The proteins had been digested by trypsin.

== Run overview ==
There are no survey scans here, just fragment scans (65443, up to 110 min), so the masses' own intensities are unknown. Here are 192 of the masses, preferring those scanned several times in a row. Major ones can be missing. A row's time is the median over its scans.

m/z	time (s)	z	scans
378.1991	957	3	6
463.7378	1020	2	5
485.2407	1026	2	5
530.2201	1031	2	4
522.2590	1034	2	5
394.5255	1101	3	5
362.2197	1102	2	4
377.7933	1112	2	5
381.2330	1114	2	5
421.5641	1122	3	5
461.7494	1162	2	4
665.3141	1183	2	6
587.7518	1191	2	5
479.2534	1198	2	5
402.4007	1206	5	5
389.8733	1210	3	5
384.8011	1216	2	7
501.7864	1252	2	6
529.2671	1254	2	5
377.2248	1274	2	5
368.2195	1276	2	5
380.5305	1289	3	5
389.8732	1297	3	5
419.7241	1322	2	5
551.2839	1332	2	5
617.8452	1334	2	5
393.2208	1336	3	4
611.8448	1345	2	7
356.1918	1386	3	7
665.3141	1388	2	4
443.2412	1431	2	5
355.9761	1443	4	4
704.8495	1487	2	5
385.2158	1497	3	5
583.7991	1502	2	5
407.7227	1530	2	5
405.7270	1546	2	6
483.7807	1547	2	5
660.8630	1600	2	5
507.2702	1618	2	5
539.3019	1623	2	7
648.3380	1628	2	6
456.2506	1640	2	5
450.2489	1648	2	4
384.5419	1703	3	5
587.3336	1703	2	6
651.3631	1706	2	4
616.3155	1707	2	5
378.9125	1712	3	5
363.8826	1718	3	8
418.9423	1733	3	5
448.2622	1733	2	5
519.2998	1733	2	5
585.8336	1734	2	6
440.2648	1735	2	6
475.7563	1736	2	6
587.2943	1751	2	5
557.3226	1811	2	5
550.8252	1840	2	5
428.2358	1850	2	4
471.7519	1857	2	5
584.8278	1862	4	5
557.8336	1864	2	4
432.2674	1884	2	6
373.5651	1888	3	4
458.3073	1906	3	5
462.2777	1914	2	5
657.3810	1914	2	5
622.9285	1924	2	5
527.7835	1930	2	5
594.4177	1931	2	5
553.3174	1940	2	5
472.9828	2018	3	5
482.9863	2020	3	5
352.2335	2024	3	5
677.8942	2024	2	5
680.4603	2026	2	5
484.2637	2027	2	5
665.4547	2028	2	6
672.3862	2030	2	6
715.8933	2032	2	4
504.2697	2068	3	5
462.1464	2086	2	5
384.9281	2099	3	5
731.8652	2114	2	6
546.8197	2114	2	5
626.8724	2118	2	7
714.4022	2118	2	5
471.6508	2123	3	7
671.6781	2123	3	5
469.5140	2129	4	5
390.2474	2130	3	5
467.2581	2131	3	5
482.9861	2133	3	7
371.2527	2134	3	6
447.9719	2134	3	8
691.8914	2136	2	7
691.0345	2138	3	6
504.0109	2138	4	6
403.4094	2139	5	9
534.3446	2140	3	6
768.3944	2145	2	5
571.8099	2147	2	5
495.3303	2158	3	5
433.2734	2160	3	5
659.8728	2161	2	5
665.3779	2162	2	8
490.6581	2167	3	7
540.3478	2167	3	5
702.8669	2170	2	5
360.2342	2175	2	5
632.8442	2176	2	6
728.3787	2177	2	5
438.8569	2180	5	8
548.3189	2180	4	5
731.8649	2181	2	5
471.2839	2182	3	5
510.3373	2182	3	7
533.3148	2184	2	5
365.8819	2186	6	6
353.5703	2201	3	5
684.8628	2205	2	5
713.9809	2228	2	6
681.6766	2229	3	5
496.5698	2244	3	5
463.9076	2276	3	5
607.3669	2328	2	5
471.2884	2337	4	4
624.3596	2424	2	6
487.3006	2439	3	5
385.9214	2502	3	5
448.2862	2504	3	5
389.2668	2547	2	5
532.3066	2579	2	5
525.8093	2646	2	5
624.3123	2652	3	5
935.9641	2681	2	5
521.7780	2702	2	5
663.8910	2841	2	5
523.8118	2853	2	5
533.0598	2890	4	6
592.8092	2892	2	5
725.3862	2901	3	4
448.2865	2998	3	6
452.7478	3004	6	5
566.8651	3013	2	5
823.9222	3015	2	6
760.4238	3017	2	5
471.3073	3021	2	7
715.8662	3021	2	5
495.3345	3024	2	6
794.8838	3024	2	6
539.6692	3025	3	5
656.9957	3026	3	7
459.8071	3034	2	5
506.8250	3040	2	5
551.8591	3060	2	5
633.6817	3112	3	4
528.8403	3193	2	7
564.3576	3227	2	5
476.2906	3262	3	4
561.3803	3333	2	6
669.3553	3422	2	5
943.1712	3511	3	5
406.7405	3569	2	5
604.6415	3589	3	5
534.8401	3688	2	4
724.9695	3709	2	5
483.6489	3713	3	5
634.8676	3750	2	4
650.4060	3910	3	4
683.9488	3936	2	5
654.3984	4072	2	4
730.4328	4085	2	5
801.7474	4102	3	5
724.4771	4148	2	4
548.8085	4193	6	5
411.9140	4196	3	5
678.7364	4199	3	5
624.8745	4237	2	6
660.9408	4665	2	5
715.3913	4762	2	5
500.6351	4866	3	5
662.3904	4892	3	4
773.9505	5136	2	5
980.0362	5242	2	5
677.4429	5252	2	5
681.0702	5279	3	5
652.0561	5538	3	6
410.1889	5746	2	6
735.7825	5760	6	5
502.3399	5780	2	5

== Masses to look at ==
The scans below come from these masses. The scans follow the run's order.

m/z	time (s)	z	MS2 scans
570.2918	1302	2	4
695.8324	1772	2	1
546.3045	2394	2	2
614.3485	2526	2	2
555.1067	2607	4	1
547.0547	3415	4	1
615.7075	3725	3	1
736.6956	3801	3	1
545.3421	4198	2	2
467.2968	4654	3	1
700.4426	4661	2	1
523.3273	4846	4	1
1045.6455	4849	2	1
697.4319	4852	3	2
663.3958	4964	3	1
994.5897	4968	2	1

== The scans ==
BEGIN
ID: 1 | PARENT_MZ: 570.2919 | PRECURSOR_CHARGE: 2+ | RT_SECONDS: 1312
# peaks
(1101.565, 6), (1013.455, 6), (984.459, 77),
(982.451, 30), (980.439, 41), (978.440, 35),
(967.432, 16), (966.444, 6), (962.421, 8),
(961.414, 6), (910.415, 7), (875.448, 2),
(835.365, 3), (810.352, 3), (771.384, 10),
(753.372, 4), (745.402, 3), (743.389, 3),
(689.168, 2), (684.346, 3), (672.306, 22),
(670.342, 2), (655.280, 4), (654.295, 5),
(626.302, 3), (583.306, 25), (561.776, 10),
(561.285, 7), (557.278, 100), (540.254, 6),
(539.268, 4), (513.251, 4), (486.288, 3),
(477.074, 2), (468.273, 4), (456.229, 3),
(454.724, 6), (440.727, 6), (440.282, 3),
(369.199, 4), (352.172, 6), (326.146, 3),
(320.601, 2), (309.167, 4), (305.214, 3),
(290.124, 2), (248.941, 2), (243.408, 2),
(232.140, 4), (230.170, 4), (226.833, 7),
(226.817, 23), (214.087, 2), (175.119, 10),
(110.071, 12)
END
Annotation: 175.12 -> y1 +R; 232.14 -> y2 +G; 369.20 -> y3 +H; 456.23 -> y4 +S; 557.28 -> y5 +T; 672.31 -> y6 +D; 468.27 -> b1 +[TMTpro]-Y; 583.31 -> b2 +D; 684.35 -> b3 +T; 771.38 -> b4 +S; 454.72 -> b5++ +H; 352.17 -> y3-NH3; 539.27 -> y5-H2O; 540.25 -> y5-NH3; 654.30 -> y6-H2O; 655.28 -> y6-NH3; 753.37 -> b4-H2O; 440.28 -> a1; 743.39 -> a4; 561.29 -> precursor-H2O++; 561.78 -> precursor-NH3++; 326.15 -> int TSH; 110.07 -> H immonium; 305.21 -> whole tag
Proposed peptides:
#1 [TMTpro]-YDTSHGR | fair, 80%
#2 [TMTpro]-YDSTHGR | speculative, 15%

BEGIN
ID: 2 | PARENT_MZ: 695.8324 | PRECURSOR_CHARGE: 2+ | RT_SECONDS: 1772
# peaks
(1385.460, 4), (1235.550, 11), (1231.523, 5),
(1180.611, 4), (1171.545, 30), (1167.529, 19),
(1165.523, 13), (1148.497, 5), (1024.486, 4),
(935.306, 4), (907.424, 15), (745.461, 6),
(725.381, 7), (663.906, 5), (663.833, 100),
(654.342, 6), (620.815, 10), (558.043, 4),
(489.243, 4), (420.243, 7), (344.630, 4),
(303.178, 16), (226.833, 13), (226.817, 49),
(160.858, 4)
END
Annotation: 303.18 -> y2 +QR; 420.24 -> b1 +[TMTpro]-D; 654.34 -> b3 +YA; 725.38 -> b4 +A; 907.42 -> y8-CH4SO; 1024.49 -> b7-CH4SO; 663.83 -> precursor-CH4SO++
Proposed peptides:
#1 [TMTpro]-DYAASM[Oxidation]EQR | good, 90%

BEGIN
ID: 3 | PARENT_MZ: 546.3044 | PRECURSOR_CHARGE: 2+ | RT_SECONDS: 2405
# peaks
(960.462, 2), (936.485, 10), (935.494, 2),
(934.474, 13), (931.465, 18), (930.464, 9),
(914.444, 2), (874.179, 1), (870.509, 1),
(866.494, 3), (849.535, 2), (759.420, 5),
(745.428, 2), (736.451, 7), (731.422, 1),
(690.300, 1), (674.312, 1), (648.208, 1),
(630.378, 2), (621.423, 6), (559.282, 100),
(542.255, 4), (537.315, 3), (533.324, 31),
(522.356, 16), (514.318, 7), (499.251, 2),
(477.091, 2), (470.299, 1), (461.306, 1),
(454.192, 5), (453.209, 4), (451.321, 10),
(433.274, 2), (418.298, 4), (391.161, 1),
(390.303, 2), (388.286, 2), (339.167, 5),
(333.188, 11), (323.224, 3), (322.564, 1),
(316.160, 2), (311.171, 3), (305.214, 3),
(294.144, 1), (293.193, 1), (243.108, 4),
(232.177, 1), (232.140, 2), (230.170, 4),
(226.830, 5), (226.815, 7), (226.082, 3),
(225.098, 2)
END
Annotation: 232.14 -> y2 +GR; 333.19 -> y3 +T; 559.28 -> y5 +PE; 674.31 -> y6 +D; 418.30 -> b1 +[TMTpro]-L; 533.32 -> b2 +D; 630.38 -> b3 +P; 759.42 -> b4 +E; 316.16 -> y3-NH3; 542.26 -> y5-NH3; 390.30 -> a1; 731.42 -> a4; 305.21 -> whole tag
Proposed peptides:
#1 [TMTpro]-LDPETGR | fair, 80%

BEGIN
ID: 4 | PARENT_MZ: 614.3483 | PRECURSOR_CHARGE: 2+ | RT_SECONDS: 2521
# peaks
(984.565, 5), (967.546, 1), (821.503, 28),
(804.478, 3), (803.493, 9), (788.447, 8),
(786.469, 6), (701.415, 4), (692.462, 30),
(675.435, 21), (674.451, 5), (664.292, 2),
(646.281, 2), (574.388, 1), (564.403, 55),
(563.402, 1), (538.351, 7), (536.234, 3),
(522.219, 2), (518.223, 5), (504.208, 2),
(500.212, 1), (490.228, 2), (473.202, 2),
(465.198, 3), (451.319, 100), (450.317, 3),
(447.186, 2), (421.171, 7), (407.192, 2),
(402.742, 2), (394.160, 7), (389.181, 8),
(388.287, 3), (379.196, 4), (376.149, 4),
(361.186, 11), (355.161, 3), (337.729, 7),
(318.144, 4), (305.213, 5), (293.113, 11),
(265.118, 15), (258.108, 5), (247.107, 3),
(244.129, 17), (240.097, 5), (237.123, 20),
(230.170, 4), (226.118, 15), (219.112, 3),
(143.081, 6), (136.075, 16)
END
Annotation: 451.32 -> y1 +K[TMTpro]; 564.40 -> y2 +I; 692.46 -> y3 +Q; 821.50 -> y4 +E; 984.57 -> y5 +Y; 143.08 -> b2 +AA; 244.13 -> b3 +T; 407.19 -> b4 +Y; 536.23 -> b5 +E; 664.29 -> b6 +Q; 674.45 -> y3-H2O; 675.44 -> y3-NH3; 803.49 -> y4-H2O; 804.48 -> y4-NH3; 402.74 -> y4-NH3++; 967.55 -> y5-NH3; 226.12 -> b3-H2O; 389.18 -> b4-H2O; 518.22 -> b5-H2O; 646.28 -> b6-H2O; 379.20 -> a4; 237.12 -> int TY-CO; 240.10 -> int EQ-H2O; 247.11 -> int TY-H2O; 258.11 -> int EQ; 265.12 -> int TY; 293.11 -> int YE; 376.15 -> int TYE-H2O; 394.16 -> int TYE; 421.17 -> int YEQ; 465.20 -> int ATYE; 522.22 -> int TYEQ; 136.08 -> Y immonium; 305.21 -> whole tag
Proposed peptides:
#1 AATYEQIK[TMTpro] | firm, 99%

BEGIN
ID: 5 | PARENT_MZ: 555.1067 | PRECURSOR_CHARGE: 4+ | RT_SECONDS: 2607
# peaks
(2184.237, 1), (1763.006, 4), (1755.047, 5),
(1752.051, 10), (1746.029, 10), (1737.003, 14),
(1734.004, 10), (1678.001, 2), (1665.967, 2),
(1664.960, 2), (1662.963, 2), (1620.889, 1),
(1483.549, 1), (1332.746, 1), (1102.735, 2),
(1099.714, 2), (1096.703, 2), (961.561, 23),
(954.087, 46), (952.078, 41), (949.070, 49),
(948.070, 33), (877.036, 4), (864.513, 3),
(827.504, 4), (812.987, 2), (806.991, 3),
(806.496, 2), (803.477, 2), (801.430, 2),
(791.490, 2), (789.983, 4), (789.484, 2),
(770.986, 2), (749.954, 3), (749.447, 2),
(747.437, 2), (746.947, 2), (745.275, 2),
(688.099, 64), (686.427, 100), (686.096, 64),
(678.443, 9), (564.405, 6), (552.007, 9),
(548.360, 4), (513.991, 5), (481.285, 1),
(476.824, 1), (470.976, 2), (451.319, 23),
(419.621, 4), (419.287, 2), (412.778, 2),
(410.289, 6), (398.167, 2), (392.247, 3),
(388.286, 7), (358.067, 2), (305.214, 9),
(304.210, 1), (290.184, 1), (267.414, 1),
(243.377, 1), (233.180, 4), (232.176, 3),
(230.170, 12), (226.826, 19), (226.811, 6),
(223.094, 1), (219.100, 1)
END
Annotation: 451.32 -> y1 +K[TMTpro]; 564.41 -> y2 +I; 678.44 -> y3 +N; 864.51 -> y5 +GE; 961.56 -> y6 +P; 481.29 -> y6++; 392.25 -> b1 +[TMTpro]-S; 412.78 -> b2++ +K[TMTpro]; 419.62 -> b3+++ +K[TMTpro]; 470.98 -> b5+++ +PG; 513.99 -> b6+++ +E; 827.50 -> b7++ +N; 552.01 -> b7+++; 789.48 -> y4-H2O; 305.21 -> whole tag
Proposed peptides:
#1 [TMTpro]-SK[TMTpro]K[TMTpro]PGENIK[TMTpro] | good, 90%

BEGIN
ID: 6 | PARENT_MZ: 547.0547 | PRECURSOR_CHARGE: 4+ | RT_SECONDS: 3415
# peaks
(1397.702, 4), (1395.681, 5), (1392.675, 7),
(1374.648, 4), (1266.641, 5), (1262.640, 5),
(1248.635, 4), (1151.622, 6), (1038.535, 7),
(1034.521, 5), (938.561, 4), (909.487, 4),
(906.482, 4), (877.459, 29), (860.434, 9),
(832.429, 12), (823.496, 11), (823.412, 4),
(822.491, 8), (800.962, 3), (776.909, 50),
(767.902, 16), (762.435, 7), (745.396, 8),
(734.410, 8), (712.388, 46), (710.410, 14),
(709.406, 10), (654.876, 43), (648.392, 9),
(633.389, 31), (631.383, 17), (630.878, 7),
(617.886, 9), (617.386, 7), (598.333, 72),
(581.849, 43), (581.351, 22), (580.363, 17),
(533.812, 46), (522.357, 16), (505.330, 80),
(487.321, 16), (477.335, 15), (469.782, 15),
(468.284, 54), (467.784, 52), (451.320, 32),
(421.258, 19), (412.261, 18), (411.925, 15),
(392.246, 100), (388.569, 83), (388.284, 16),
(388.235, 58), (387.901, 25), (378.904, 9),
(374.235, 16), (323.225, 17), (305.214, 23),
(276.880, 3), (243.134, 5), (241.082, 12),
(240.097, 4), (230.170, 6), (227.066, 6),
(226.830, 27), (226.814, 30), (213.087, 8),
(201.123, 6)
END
Annotation: 938.56 -> y5; 469.78 -> y5++; 533.81 -> y6++ +Q; 598.33 -> y7++ +E; 654.88 -> y8++ +L; 712.39 -> y9++ +D; 776.91 -> y10++ +E; 392.25 -> b1 +[TMTpro]-S; 505.33 -> b2 +I; 633.39 -> b3 +Q; 762.44 -> b4 +E; 877.46 -> b5 +D; 767.90 -> y10-H2O++; 832.43 -> y11-NH3++; 487.32 -> b2-H2O; 860.43 -> b5-NH3; 477.34 -> a2; 243.13 -> int LE; 305.21 -> whole tag
Proposed peptides:
#1 [TMTpro]-SIQEDLEQTETK[TMTpro]R | firm, 99%

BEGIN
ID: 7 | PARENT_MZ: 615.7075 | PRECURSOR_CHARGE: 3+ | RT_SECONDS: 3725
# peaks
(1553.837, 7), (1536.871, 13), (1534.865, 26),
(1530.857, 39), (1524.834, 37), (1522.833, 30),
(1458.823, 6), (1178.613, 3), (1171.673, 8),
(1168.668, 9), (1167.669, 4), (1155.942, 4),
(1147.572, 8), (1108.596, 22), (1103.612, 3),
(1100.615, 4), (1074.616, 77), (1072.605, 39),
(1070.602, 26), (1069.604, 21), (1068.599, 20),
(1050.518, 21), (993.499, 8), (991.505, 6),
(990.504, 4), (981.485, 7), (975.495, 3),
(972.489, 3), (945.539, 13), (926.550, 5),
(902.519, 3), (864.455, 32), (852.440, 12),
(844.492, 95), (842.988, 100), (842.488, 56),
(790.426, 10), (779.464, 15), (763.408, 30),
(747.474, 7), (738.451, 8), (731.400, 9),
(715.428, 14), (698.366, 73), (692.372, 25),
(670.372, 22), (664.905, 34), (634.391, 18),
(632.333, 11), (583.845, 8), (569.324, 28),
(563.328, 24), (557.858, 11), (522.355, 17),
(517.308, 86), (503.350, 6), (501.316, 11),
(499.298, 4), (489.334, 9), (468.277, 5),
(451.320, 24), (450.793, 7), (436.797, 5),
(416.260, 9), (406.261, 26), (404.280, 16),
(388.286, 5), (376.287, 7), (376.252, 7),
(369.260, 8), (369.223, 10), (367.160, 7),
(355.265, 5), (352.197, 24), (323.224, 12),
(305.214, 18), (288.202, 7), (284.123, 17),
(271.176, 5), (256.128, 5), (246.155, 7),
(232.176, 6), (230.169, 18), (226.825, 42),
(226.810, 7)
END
Annotation: 288.20 -> y2 +LR; 416.26 -> y4 +AG; 517.31 -> y5 +T; 632.33 -> y6 +D; 731.40 -> y7 +V; 844.49 -> y8 +L; 945.54 -> y9 +T; 1108.60 -> y10 +Y; 369.26 -> b1++ +[TMTpro]-K[TMTpro]; 450.79 -> b2++ +Y; 501.32 -> b3++ +T; 557.86 -> b4++ +L; 664.91 -> b6++ +VD; 715.43 -> b7++ +T; 779.46 -> b9++ +AG; 271.18 -> y2-NH3; 499.30 -> y5-H2O; 305.21 -> whole tag
Proposed peptides:
#1 [TMTpro]-K[TMTpro]YTLVDTAGLR | firm, 99%
Likely also present: [TMTpro]-TYEPGETAEFQLR, 3+, precursor 615.65. Ions: 563.33 -> y4; 569.32 -> b2; 692.37 -> y5; 698.37 -> b3; 763.41 -> y6; 852.44 -> b5; 864.46 -> y7; 981.49 -> b6; 993.50 -> y8; 1050.52 -> y9; 1147.57 -> y10

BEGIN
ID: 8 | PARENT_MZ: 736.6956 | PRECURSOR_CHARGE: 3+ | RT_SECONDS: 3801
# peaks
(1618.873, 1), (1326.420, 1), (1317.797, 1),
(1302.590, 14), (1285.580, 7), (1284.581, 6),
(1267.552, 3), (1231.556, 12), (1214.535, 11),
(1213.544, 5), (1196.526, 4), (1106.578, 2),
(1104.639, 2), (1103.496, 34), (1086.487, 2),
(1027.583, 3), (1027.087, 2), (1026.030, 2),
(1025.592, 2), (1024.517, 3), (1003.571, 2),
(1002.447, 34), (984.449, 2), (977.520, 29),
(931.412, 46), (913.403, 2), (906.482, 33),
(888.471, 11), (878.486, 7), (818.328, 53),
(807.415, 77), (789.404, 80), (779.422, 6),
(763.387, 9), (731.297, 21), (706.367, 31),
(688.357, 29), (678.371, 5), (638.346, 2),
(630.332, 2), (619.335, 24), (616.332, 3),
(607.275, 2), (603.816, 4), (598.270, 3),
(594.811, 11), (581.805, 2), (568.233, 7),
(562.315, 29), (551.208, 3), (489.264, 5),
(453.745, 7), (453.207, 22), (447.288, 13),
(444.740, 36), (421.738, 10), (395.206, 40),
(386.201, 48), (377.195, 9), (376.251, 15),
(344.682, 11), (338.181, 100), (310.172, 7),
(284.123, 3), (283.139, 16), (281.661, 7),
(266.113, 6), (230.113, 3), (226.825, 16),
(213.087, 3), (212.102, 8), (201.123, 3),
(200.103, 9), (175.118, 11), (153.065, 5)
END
Annotation: 175.12 -> y1 +R; 338.18 -> y2 +Y; 453.21 -> y3 +D; 568.23 -> y4 +D; 731.30 -> y5 +Y; 818.33 -> y6 +S; 931.41 -> y7 +L; 1002.45 -> y8 +A; 1103.50 -> y9 +T; 1231.56 -> y10 +Q; 1302.59 -> y11 +A; 376.25 -> b1 +[TMTpro]-A; 447.29 -> b2 +A; 562.32 -> b3 +D; 619.34 -> b4 +G; 706.37 -> b5 +S; 807.42 -> b6 +T; 906.48 -> b7 +V; 977.52 -> b8 +A; 551.21 -> y4-NH3; 913.40 -> y7-H2O; 1213.54 -> y10-H2O; 1214.54 -> y10-NH3; 607.28 -> y10-H2O++; 1284.58 -> y11-H2O; 688.36 -> b5-H2O; 789.40 -> b6-H2O; 888.47 -> b7-H2O; 678.37 -> a5; 779.42 -> a6; 878.49 -> a7; 200.10 -> int AQ; 201.12 -> int TV; 212.10 -> int QT-H2O; 230.11 -> int QT; 1285.58 -> y11-H2O isotope
Proposed peptides:
#1 [TMTpro]-AADGSTVAQTALSYDDYR | firm, 99%

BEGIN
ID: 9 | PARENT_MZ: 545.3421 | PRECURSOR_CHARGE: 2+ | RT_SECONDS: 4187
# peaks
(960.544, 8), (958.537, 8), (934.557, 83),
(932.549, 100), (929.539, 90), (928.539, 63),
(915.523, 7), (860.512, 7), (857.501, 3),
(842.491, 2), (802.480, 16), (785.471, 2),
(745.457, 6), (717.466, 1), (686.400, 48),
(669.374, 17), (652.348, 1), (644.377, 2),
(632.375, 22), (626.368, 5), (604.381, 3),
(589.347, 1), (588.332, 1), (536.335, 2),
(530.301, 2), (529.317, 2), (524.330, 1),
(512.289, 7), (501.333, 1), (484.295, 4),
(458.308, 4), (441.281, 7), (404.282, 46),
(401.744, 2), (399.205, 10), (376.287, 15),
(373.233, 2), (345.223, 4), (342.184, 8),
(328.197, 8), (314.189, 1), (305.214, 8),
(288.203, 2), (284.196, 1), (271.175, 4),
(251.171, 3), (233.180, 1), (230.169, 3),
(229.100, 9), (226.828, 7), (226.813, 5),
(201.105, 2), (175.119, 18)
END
Annotation: 175.12 -> y1 +R; 288.20 -> y2 +I; 345.22 -> y3 +G; 458.31 -> y4 +I; 589.35 -> y5 +M; 686.40 -> y6 +P; 404.28 -> b1 +[TMTpro]-V; 501.33 -> b2 +P; 632.38 -> b3 +M; 745.46 -> b4 +I; 802.48 -> b5 +G; 271.18 -> y2-NH3; 328.20 -> y3-NH3; 441.28 -> y4-NH3; 669.37 -> y6-NH3; 376.29 -> a1; 604.38 -> a3; 717.47 -> a4; 536.34 -> precursor-H2O++; 284.20 -> int IGI; 342.18 -> int PMI; 399.21 -> int PMIG; 512.29 -> int PMIGI; 305.21 -> whole tag
Proposed peptides:
#1 [TMTpro]-VPMIGIR | firm, 99%

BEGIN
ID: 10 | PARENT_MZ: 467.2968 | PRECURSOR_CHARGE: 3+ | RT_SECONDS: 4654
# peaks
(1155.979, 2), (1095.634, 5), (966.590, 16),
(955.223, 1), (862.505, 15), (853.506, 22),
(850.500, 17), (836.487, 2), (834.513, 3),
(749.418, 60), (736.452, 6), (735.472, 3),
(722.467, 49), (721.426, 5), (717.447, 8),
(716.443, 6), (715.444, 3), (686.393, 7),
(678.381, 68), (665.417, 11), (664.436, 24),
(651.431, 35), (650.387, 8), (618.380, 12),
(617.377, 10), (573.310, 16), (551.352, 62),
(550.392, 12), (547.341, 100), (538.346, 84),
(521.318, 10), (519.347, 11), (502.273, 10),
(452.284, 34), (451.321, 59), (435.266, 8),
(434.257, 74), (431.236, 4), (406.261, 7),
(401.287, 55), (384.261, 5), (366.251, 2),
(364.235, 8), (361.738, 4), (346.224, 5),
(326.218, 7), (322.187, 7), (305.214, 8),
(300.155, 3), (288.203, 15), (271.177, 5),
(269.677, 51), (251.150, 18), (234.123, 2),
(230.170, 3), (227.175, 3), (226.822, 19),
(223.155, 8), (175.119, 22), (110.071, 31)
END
Annotation: 451.32 -> y1 +K[TMTpro]; 550.39 -> y2 +V; 665.42 -> y3 +D; 736.45 -> y4 +A; 452.28 -> b1 +[TMTpro]-F; 551.35 -> b2 +V; 664.44 -> b3 +L; 735.47 -> b4 +A; 850.50 -> b5 +D; 305.21 -> whole tag
Proposed peptides:
#1 [TMTpro]-FVLADVK[TMTpro] | firm, 99%
Likely also present: [TMTpro]-LAEVLAAANAR, 3+, precursor 468.28. Ions: 175.12 -> y1; 431.24 -> y4; 502.27 -> y5; 573.31 -> y6; 618.38 -> b3; 686.39 -> y7; 717.45 -> b4

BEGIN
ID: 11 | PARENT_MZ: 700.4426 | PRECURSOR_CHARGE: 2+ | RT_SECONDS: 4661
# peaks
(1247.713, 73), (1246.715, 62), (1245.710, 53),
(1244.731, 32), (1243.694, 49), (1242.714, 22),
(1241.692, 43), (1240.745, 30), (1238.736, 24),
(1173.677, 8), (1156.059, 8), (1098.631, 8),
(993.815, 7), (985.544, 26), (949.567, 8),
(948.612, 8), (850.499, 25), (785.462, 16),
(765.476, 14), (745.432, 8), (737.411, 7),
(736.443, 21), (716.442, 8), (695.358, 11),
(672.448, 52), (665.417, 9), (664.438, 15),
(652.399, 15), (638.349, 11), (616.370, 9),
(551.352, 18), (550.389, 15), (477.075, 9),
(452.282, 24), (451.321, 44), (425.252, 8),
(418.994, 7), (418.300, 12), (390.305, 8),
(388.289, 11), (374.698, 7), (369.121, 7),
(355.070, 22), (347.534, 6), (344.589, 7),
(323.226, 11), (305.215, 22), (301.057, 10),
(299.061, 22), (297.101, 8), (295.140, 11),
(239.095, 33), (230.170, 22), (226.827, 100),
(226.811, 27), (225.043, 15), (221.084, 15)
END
Same neutral mass as scan 10, at another charge and at about the same time. Shared peaks include scan 10's b1, b2, b3, b5, y1, y2 and y3.
Annotation: 451.32 -> y1 +K[TMTpro]; 550.39 -> y2 +V; 665.42 -> y3 +D; 948.61 -> y6 +VLA; 452.28 -> b1 +[TMTpro]-F; 551.35 -> b2 +V; 664.44 -> b3 +L; 850.50 -> b5 +AD; 949.57 -> b6 +V; 305.22 -> whole tag
Proposed peptides:
#1 [TMTpro]-FVLADVK[TMTpro] | firm, 98%

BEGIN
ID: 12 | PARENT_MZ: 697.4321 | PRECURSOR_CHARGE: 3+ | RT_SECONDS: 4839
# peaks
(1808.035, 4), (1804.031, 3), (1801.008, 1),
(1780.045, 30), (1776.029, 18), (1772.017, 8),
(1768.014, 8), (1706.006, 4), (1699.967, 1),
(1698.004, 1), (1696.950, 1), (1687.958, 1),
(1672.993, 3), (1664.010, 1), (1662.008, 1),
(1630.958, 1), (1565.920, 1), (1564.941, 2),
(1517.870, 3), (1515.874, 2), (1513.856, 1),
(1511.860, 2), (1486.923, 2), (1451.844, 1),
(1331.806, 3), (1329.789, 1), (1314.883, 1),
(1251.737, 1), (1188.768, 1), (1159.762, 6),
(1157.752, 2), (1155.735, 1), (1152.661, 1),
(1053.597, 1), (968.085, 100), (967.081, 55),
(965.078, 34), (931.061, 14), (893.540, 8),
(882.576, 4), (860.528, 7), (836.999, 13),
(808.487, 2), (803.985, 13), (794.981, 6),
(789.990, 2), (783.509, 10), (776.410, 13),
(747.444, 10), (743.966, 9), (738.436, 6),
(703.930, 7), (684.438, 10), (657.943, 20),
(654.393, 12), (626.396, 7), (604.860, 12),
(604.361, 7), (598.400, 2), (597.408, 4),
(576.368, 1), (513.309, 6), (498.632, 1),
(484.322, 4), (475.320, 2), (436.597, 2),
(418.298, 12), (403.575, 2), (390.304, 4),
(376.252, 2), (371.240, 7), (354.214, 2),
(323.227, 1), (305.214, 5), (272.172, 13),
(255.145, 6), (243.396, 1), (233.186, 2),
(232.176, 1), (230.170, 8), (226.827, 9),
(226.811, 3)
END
Annotation: 272.17 -> y2 +PR; 371.24 -> y3 +V; 484.32 -> y4 +I; 597.41 -> y5 +L; 684.44 -> y6 +S; 783.51 -> y7 +V; 882.58 -> y8 +V; 1314.88 -> y9 +K[TMTpro]; 657.94 -> y9++; 1486.92 -> y11 +GD; 743.97 -> y11++; 808.49 -> y12++ +E; 1672.99 -> y13 +G; 837.00 -> y13++; 418.30 -> b1 +[TMTpro]-L; 475.32 -> b2 +G; 604.36 -> b3 +E; 776.41 -> b5 +GD; 604.86 -> b6++ +K[TMTpro]; 654.39 -> b7++ +V; 703.93 -> b8++ +V; 747.44 -> b9++ +S; 803.99 -> b10++ +L; 860.53 -> b11++ +I; 255.15 -> y2-NH3; 354.21 -> y3-NH3; 738.44 -> b9-H2O++; 794.98 -> b10-H2O++; 390.30 -> a1; 576.37 -> a3; 305.21 -> whole tag
Proposed peptides:
#1 [TMTpro]-LGEGDK[TMTpro]VVSLIVPR | firm, 99%

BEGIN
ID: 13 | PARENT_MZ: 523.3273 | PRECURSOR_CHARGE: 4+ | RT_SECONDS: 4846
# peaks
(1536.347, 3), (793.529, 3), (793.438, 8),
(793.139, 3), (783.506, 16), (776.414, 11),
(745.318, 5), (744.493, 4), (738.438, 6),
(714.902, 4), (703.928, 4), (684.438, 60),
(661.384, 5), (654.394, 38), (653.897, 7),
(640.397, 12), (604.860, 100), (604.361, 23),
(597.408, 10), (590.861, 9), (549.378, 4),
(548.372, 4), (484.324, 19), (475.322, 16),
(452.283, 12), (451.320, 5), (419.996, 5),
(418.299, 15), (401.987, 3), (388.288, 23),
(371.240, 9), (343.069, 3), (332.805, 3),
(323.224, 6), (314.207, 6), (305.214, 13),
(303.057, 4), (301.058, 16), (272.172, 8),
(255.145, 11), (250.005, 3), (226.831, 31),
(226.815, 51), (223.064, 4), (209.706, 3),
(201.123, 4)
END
Same neutral mass as scan 12, in a different charge state and at about the same time. Recurring here: that scan's b7++, b8++, y2, y3, y4, y5, y6 and y7.
Annotation: 272.17 -> y2 +PR; 371.24 -> y3 +V; 484.32 -> y4 +I; 597.41 -> y5 +L; 684.44 -> y6 +S; 783.51 -> y7 +V; 418.30 -> b1 +[TMTpro]-L; 475.32 -> b2 +G; 604.36 -> b3 +E; 661.38 -> b4 +G; 776.41 -> b5 +D; 604.86 -> b6++ +K[TMTpro]; 654.39 -> b7++ +V; 703.93 -> b8++ +V; 255.15 -> y2-NH3; 738.44 -> b9-H2O++; 201.12 -> int SL; 314.21 -> int SLI; 305.21 -> whole tag
Proposed peptides:
#1 [TMTpro]-LGEGDK[TMTpro]VVSLIVPR | firm, 99%

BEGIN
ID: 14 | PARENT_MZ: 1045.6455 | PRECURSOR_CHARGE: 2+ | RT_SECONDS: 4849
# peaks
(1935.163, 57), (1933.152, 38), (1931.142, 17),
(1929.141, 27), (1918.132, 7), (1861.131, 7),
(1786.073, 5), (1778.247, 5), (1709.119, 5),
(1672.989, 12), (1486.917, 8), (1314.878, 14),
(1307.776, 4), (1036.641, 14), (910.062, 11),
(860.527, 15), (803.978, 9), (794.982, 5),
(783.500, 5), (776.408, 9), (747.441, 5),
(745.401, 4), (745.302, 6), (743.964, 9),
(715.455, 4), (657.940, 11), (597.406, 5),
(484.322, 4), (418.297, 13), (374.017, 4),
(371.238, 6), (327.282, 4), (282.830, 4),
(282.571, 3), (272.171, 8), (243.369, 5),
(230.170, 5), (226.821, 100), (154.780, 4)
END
The same neutral mass as scan 12, at another charge and at about the same time. Recurring here: that scan's y4, y5, y7, y9, y9++, y11, y11++ and y13.
Annotation: 272.17 -> y2 +PR; 371.24 -> y3 +V; 484.32 -> y4 +I; 597.41 -> y5 +L; 783.50 -> y7 +VS; 1314.88 -> y9 +K[TMTpro]V; 657.94 -> y9++; 715.46 -> y10++ +D; 1486.92 -> y11 +G; 743.96 -> y11++; 1672.99 -> y13 +GE; 418.30 -> b1 +[TMTpro]-L; 776.41 -> b5; 1307.78 -> b7 +K[TMTpro]V; 747.44 -> b9++ +VS; 803.98 -> b10++ +L; 860.53 -> b11++ +I; 910.06 -> b12++ +V; 794.98 -> b10-H2O++; 1036.64 -> precursor-H2O++
Proposed peptides:
#1 [TMTpro]-LGEGDK[TMTpro]VVSLIVPR | firm, 99%

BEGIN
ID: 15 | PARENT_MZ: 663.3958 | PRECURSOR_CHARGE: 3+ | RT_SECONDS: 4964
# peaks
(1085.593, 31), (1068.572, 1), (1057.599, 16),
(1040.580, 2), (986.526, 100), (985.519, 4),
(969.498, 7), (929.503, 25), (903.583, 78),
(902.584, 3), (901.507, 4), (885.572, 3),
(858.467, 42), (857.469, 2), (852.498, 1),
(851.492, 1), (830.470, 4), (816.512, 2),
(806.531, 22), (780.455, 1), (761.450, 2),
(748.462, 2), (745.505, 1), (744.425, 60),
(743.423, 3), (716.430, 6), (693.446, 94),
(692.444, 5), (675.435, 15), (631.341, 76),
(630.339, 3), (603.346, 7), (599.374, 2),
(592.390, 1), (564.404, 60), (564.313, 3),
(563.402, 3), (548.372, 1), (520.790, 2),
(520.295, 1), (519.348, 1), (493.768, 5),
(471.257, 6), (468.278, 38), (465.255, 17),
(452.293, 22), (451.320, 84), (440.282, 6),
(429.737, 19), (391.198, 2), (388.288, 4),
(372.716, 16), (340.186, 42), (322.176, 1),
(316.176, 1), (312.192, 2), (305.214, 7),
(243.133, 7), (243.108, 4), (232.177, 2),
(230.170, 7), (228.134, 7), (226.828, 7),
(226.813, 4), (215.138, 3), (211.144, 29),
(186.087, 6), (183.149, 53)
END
Annotation: 451.32 -> y1 +K[TMTpro]; 564.40 -> y2 +I; 693.45 -> y3 +E; 806.53 -> y4 +I; 903.58 -> y5 +P; 452.29 -> y5++; 468.28 -> b1 +[TMTpro]-Y; 631.34 -> b2 +Y; 744.43 -> b3 +L; 858.47 -> b4 +N; 929.50 -> b5 +A; 986.53 -> b6 +G; 1085.59 -> b7 +V; 675.44 -> y3-H2O; 885.57 -> y5-H2O; 969.50 -> b6-NH3; 1068.57 -> b7-NH3; 440.28 -> a1; 603.35 -> a2; 716.43 -> a3; 830.47 -> a4; 901.51 -> a5; 1057.60 -> a7; 183.15 -> int PI-CO; 186.09 -> int NA; 211.14 -> int PI; 215.14 -> int IE-CO; 228.13 -> int LN; 243.11 -> int NAG; 243.13 -> int IE; 322.18 -> int PIE-H2O; 340.19 -> int PIE; 391.20 -> int YLN; 305.21 -> whole tag
Proposed peptides:
#1 [TMTpro]-YYLNAGVPIEIK[TMTpro] | firm, 99%

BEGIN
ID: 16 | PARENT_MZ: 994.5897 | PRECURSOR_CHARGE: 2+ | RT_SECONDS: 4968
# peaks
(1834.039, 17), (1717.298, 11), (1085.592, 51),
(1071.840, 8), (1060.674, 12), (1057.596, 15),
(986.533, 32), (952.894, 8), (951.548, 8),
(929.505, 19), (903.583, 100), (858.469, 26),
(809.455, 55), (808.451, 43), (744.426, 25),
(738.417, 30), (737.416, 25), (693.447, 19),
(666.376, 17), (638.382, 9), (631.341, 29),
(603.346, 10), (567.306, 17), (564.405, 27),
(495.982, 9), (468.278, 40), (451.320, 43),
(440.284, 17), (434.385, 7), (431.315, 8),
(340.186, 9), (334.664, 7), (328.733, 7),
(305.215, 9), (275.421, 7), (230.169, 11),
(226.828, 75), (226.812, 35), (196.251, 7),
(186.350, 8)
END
Same neutral mass as scan 15, at another charge and at about the same time. Shared peaks include that scan's b4, b5, b6, b7, y1, y2, y3 and y5.
Annotation: 451.32 -> y1 +K[TMTpro]; 564.41 -> y2 +I; 693.45 -> y3 +E; 903.58 -> y5 +PI; 468.28 -> b1 +[TMTpro]-Y; 631.34 -> b2 +Y; 744.43 -> b3 +L; 858.47 -> b4 +N; 929.51 -> b5 +A; 986.53 -> b6 +G; 1085.59 -> b7 +V; 440.28 -> a1; 603.35 -> a2; 1057.60 -> a7; 340.19 -> int PIE; 305.22 -> whole tag
Proposed peptides:
#1 [TMTpro]-YYLNAGVPIEIK[TMTpro] | firm, 99%

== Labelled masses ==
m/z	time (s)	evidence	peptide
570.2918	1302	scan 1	[TMTpro]-YDTSHGR (uncertain)
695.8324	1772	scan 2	[TMTpro]-DYAASM[Oxidation]EQR
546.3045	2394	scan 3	[TMTpro]-LDPETGR (uncertain)
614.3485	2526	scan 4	AATYEQIK[TMTpro]
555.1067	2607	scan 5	[TMTpro]-SK[TMTpro]K[TMTpro]PGENIK[TMTpro]
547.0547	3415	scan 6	[TMTpro]-SIQEDLEQTETK[TMTpro]R
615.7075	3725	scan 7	[TMTpro]-K[TMTpro]YTLVDTAGLR
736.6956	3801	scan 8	[TMTpro]-AADGSTVAQTALSYDDYR
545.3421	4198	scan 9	[TMTpro]-VPMIGIR
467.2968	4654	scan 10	[TMTpro]-FVLADVK[TMTpro]
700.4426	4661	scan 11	[TMTpro]-FVLADVK[TMTpro]
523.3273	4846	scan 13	[TMTpro]-LGEGDK[TMTpro]VVSLIVPR
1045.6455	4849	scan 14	[TMTpro]-LGEGDK[TMTpro]VVSLIVPR
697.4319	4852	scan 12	[TMTpro]-LGEGDK[TMTpro]VVSLIVPR
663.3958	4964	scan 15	[TMTpro]-YYLNAGVPIEIK[TMTpro]
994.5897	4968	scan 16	[TMTpro]-YYLNAGVPIEIK[TMTpro]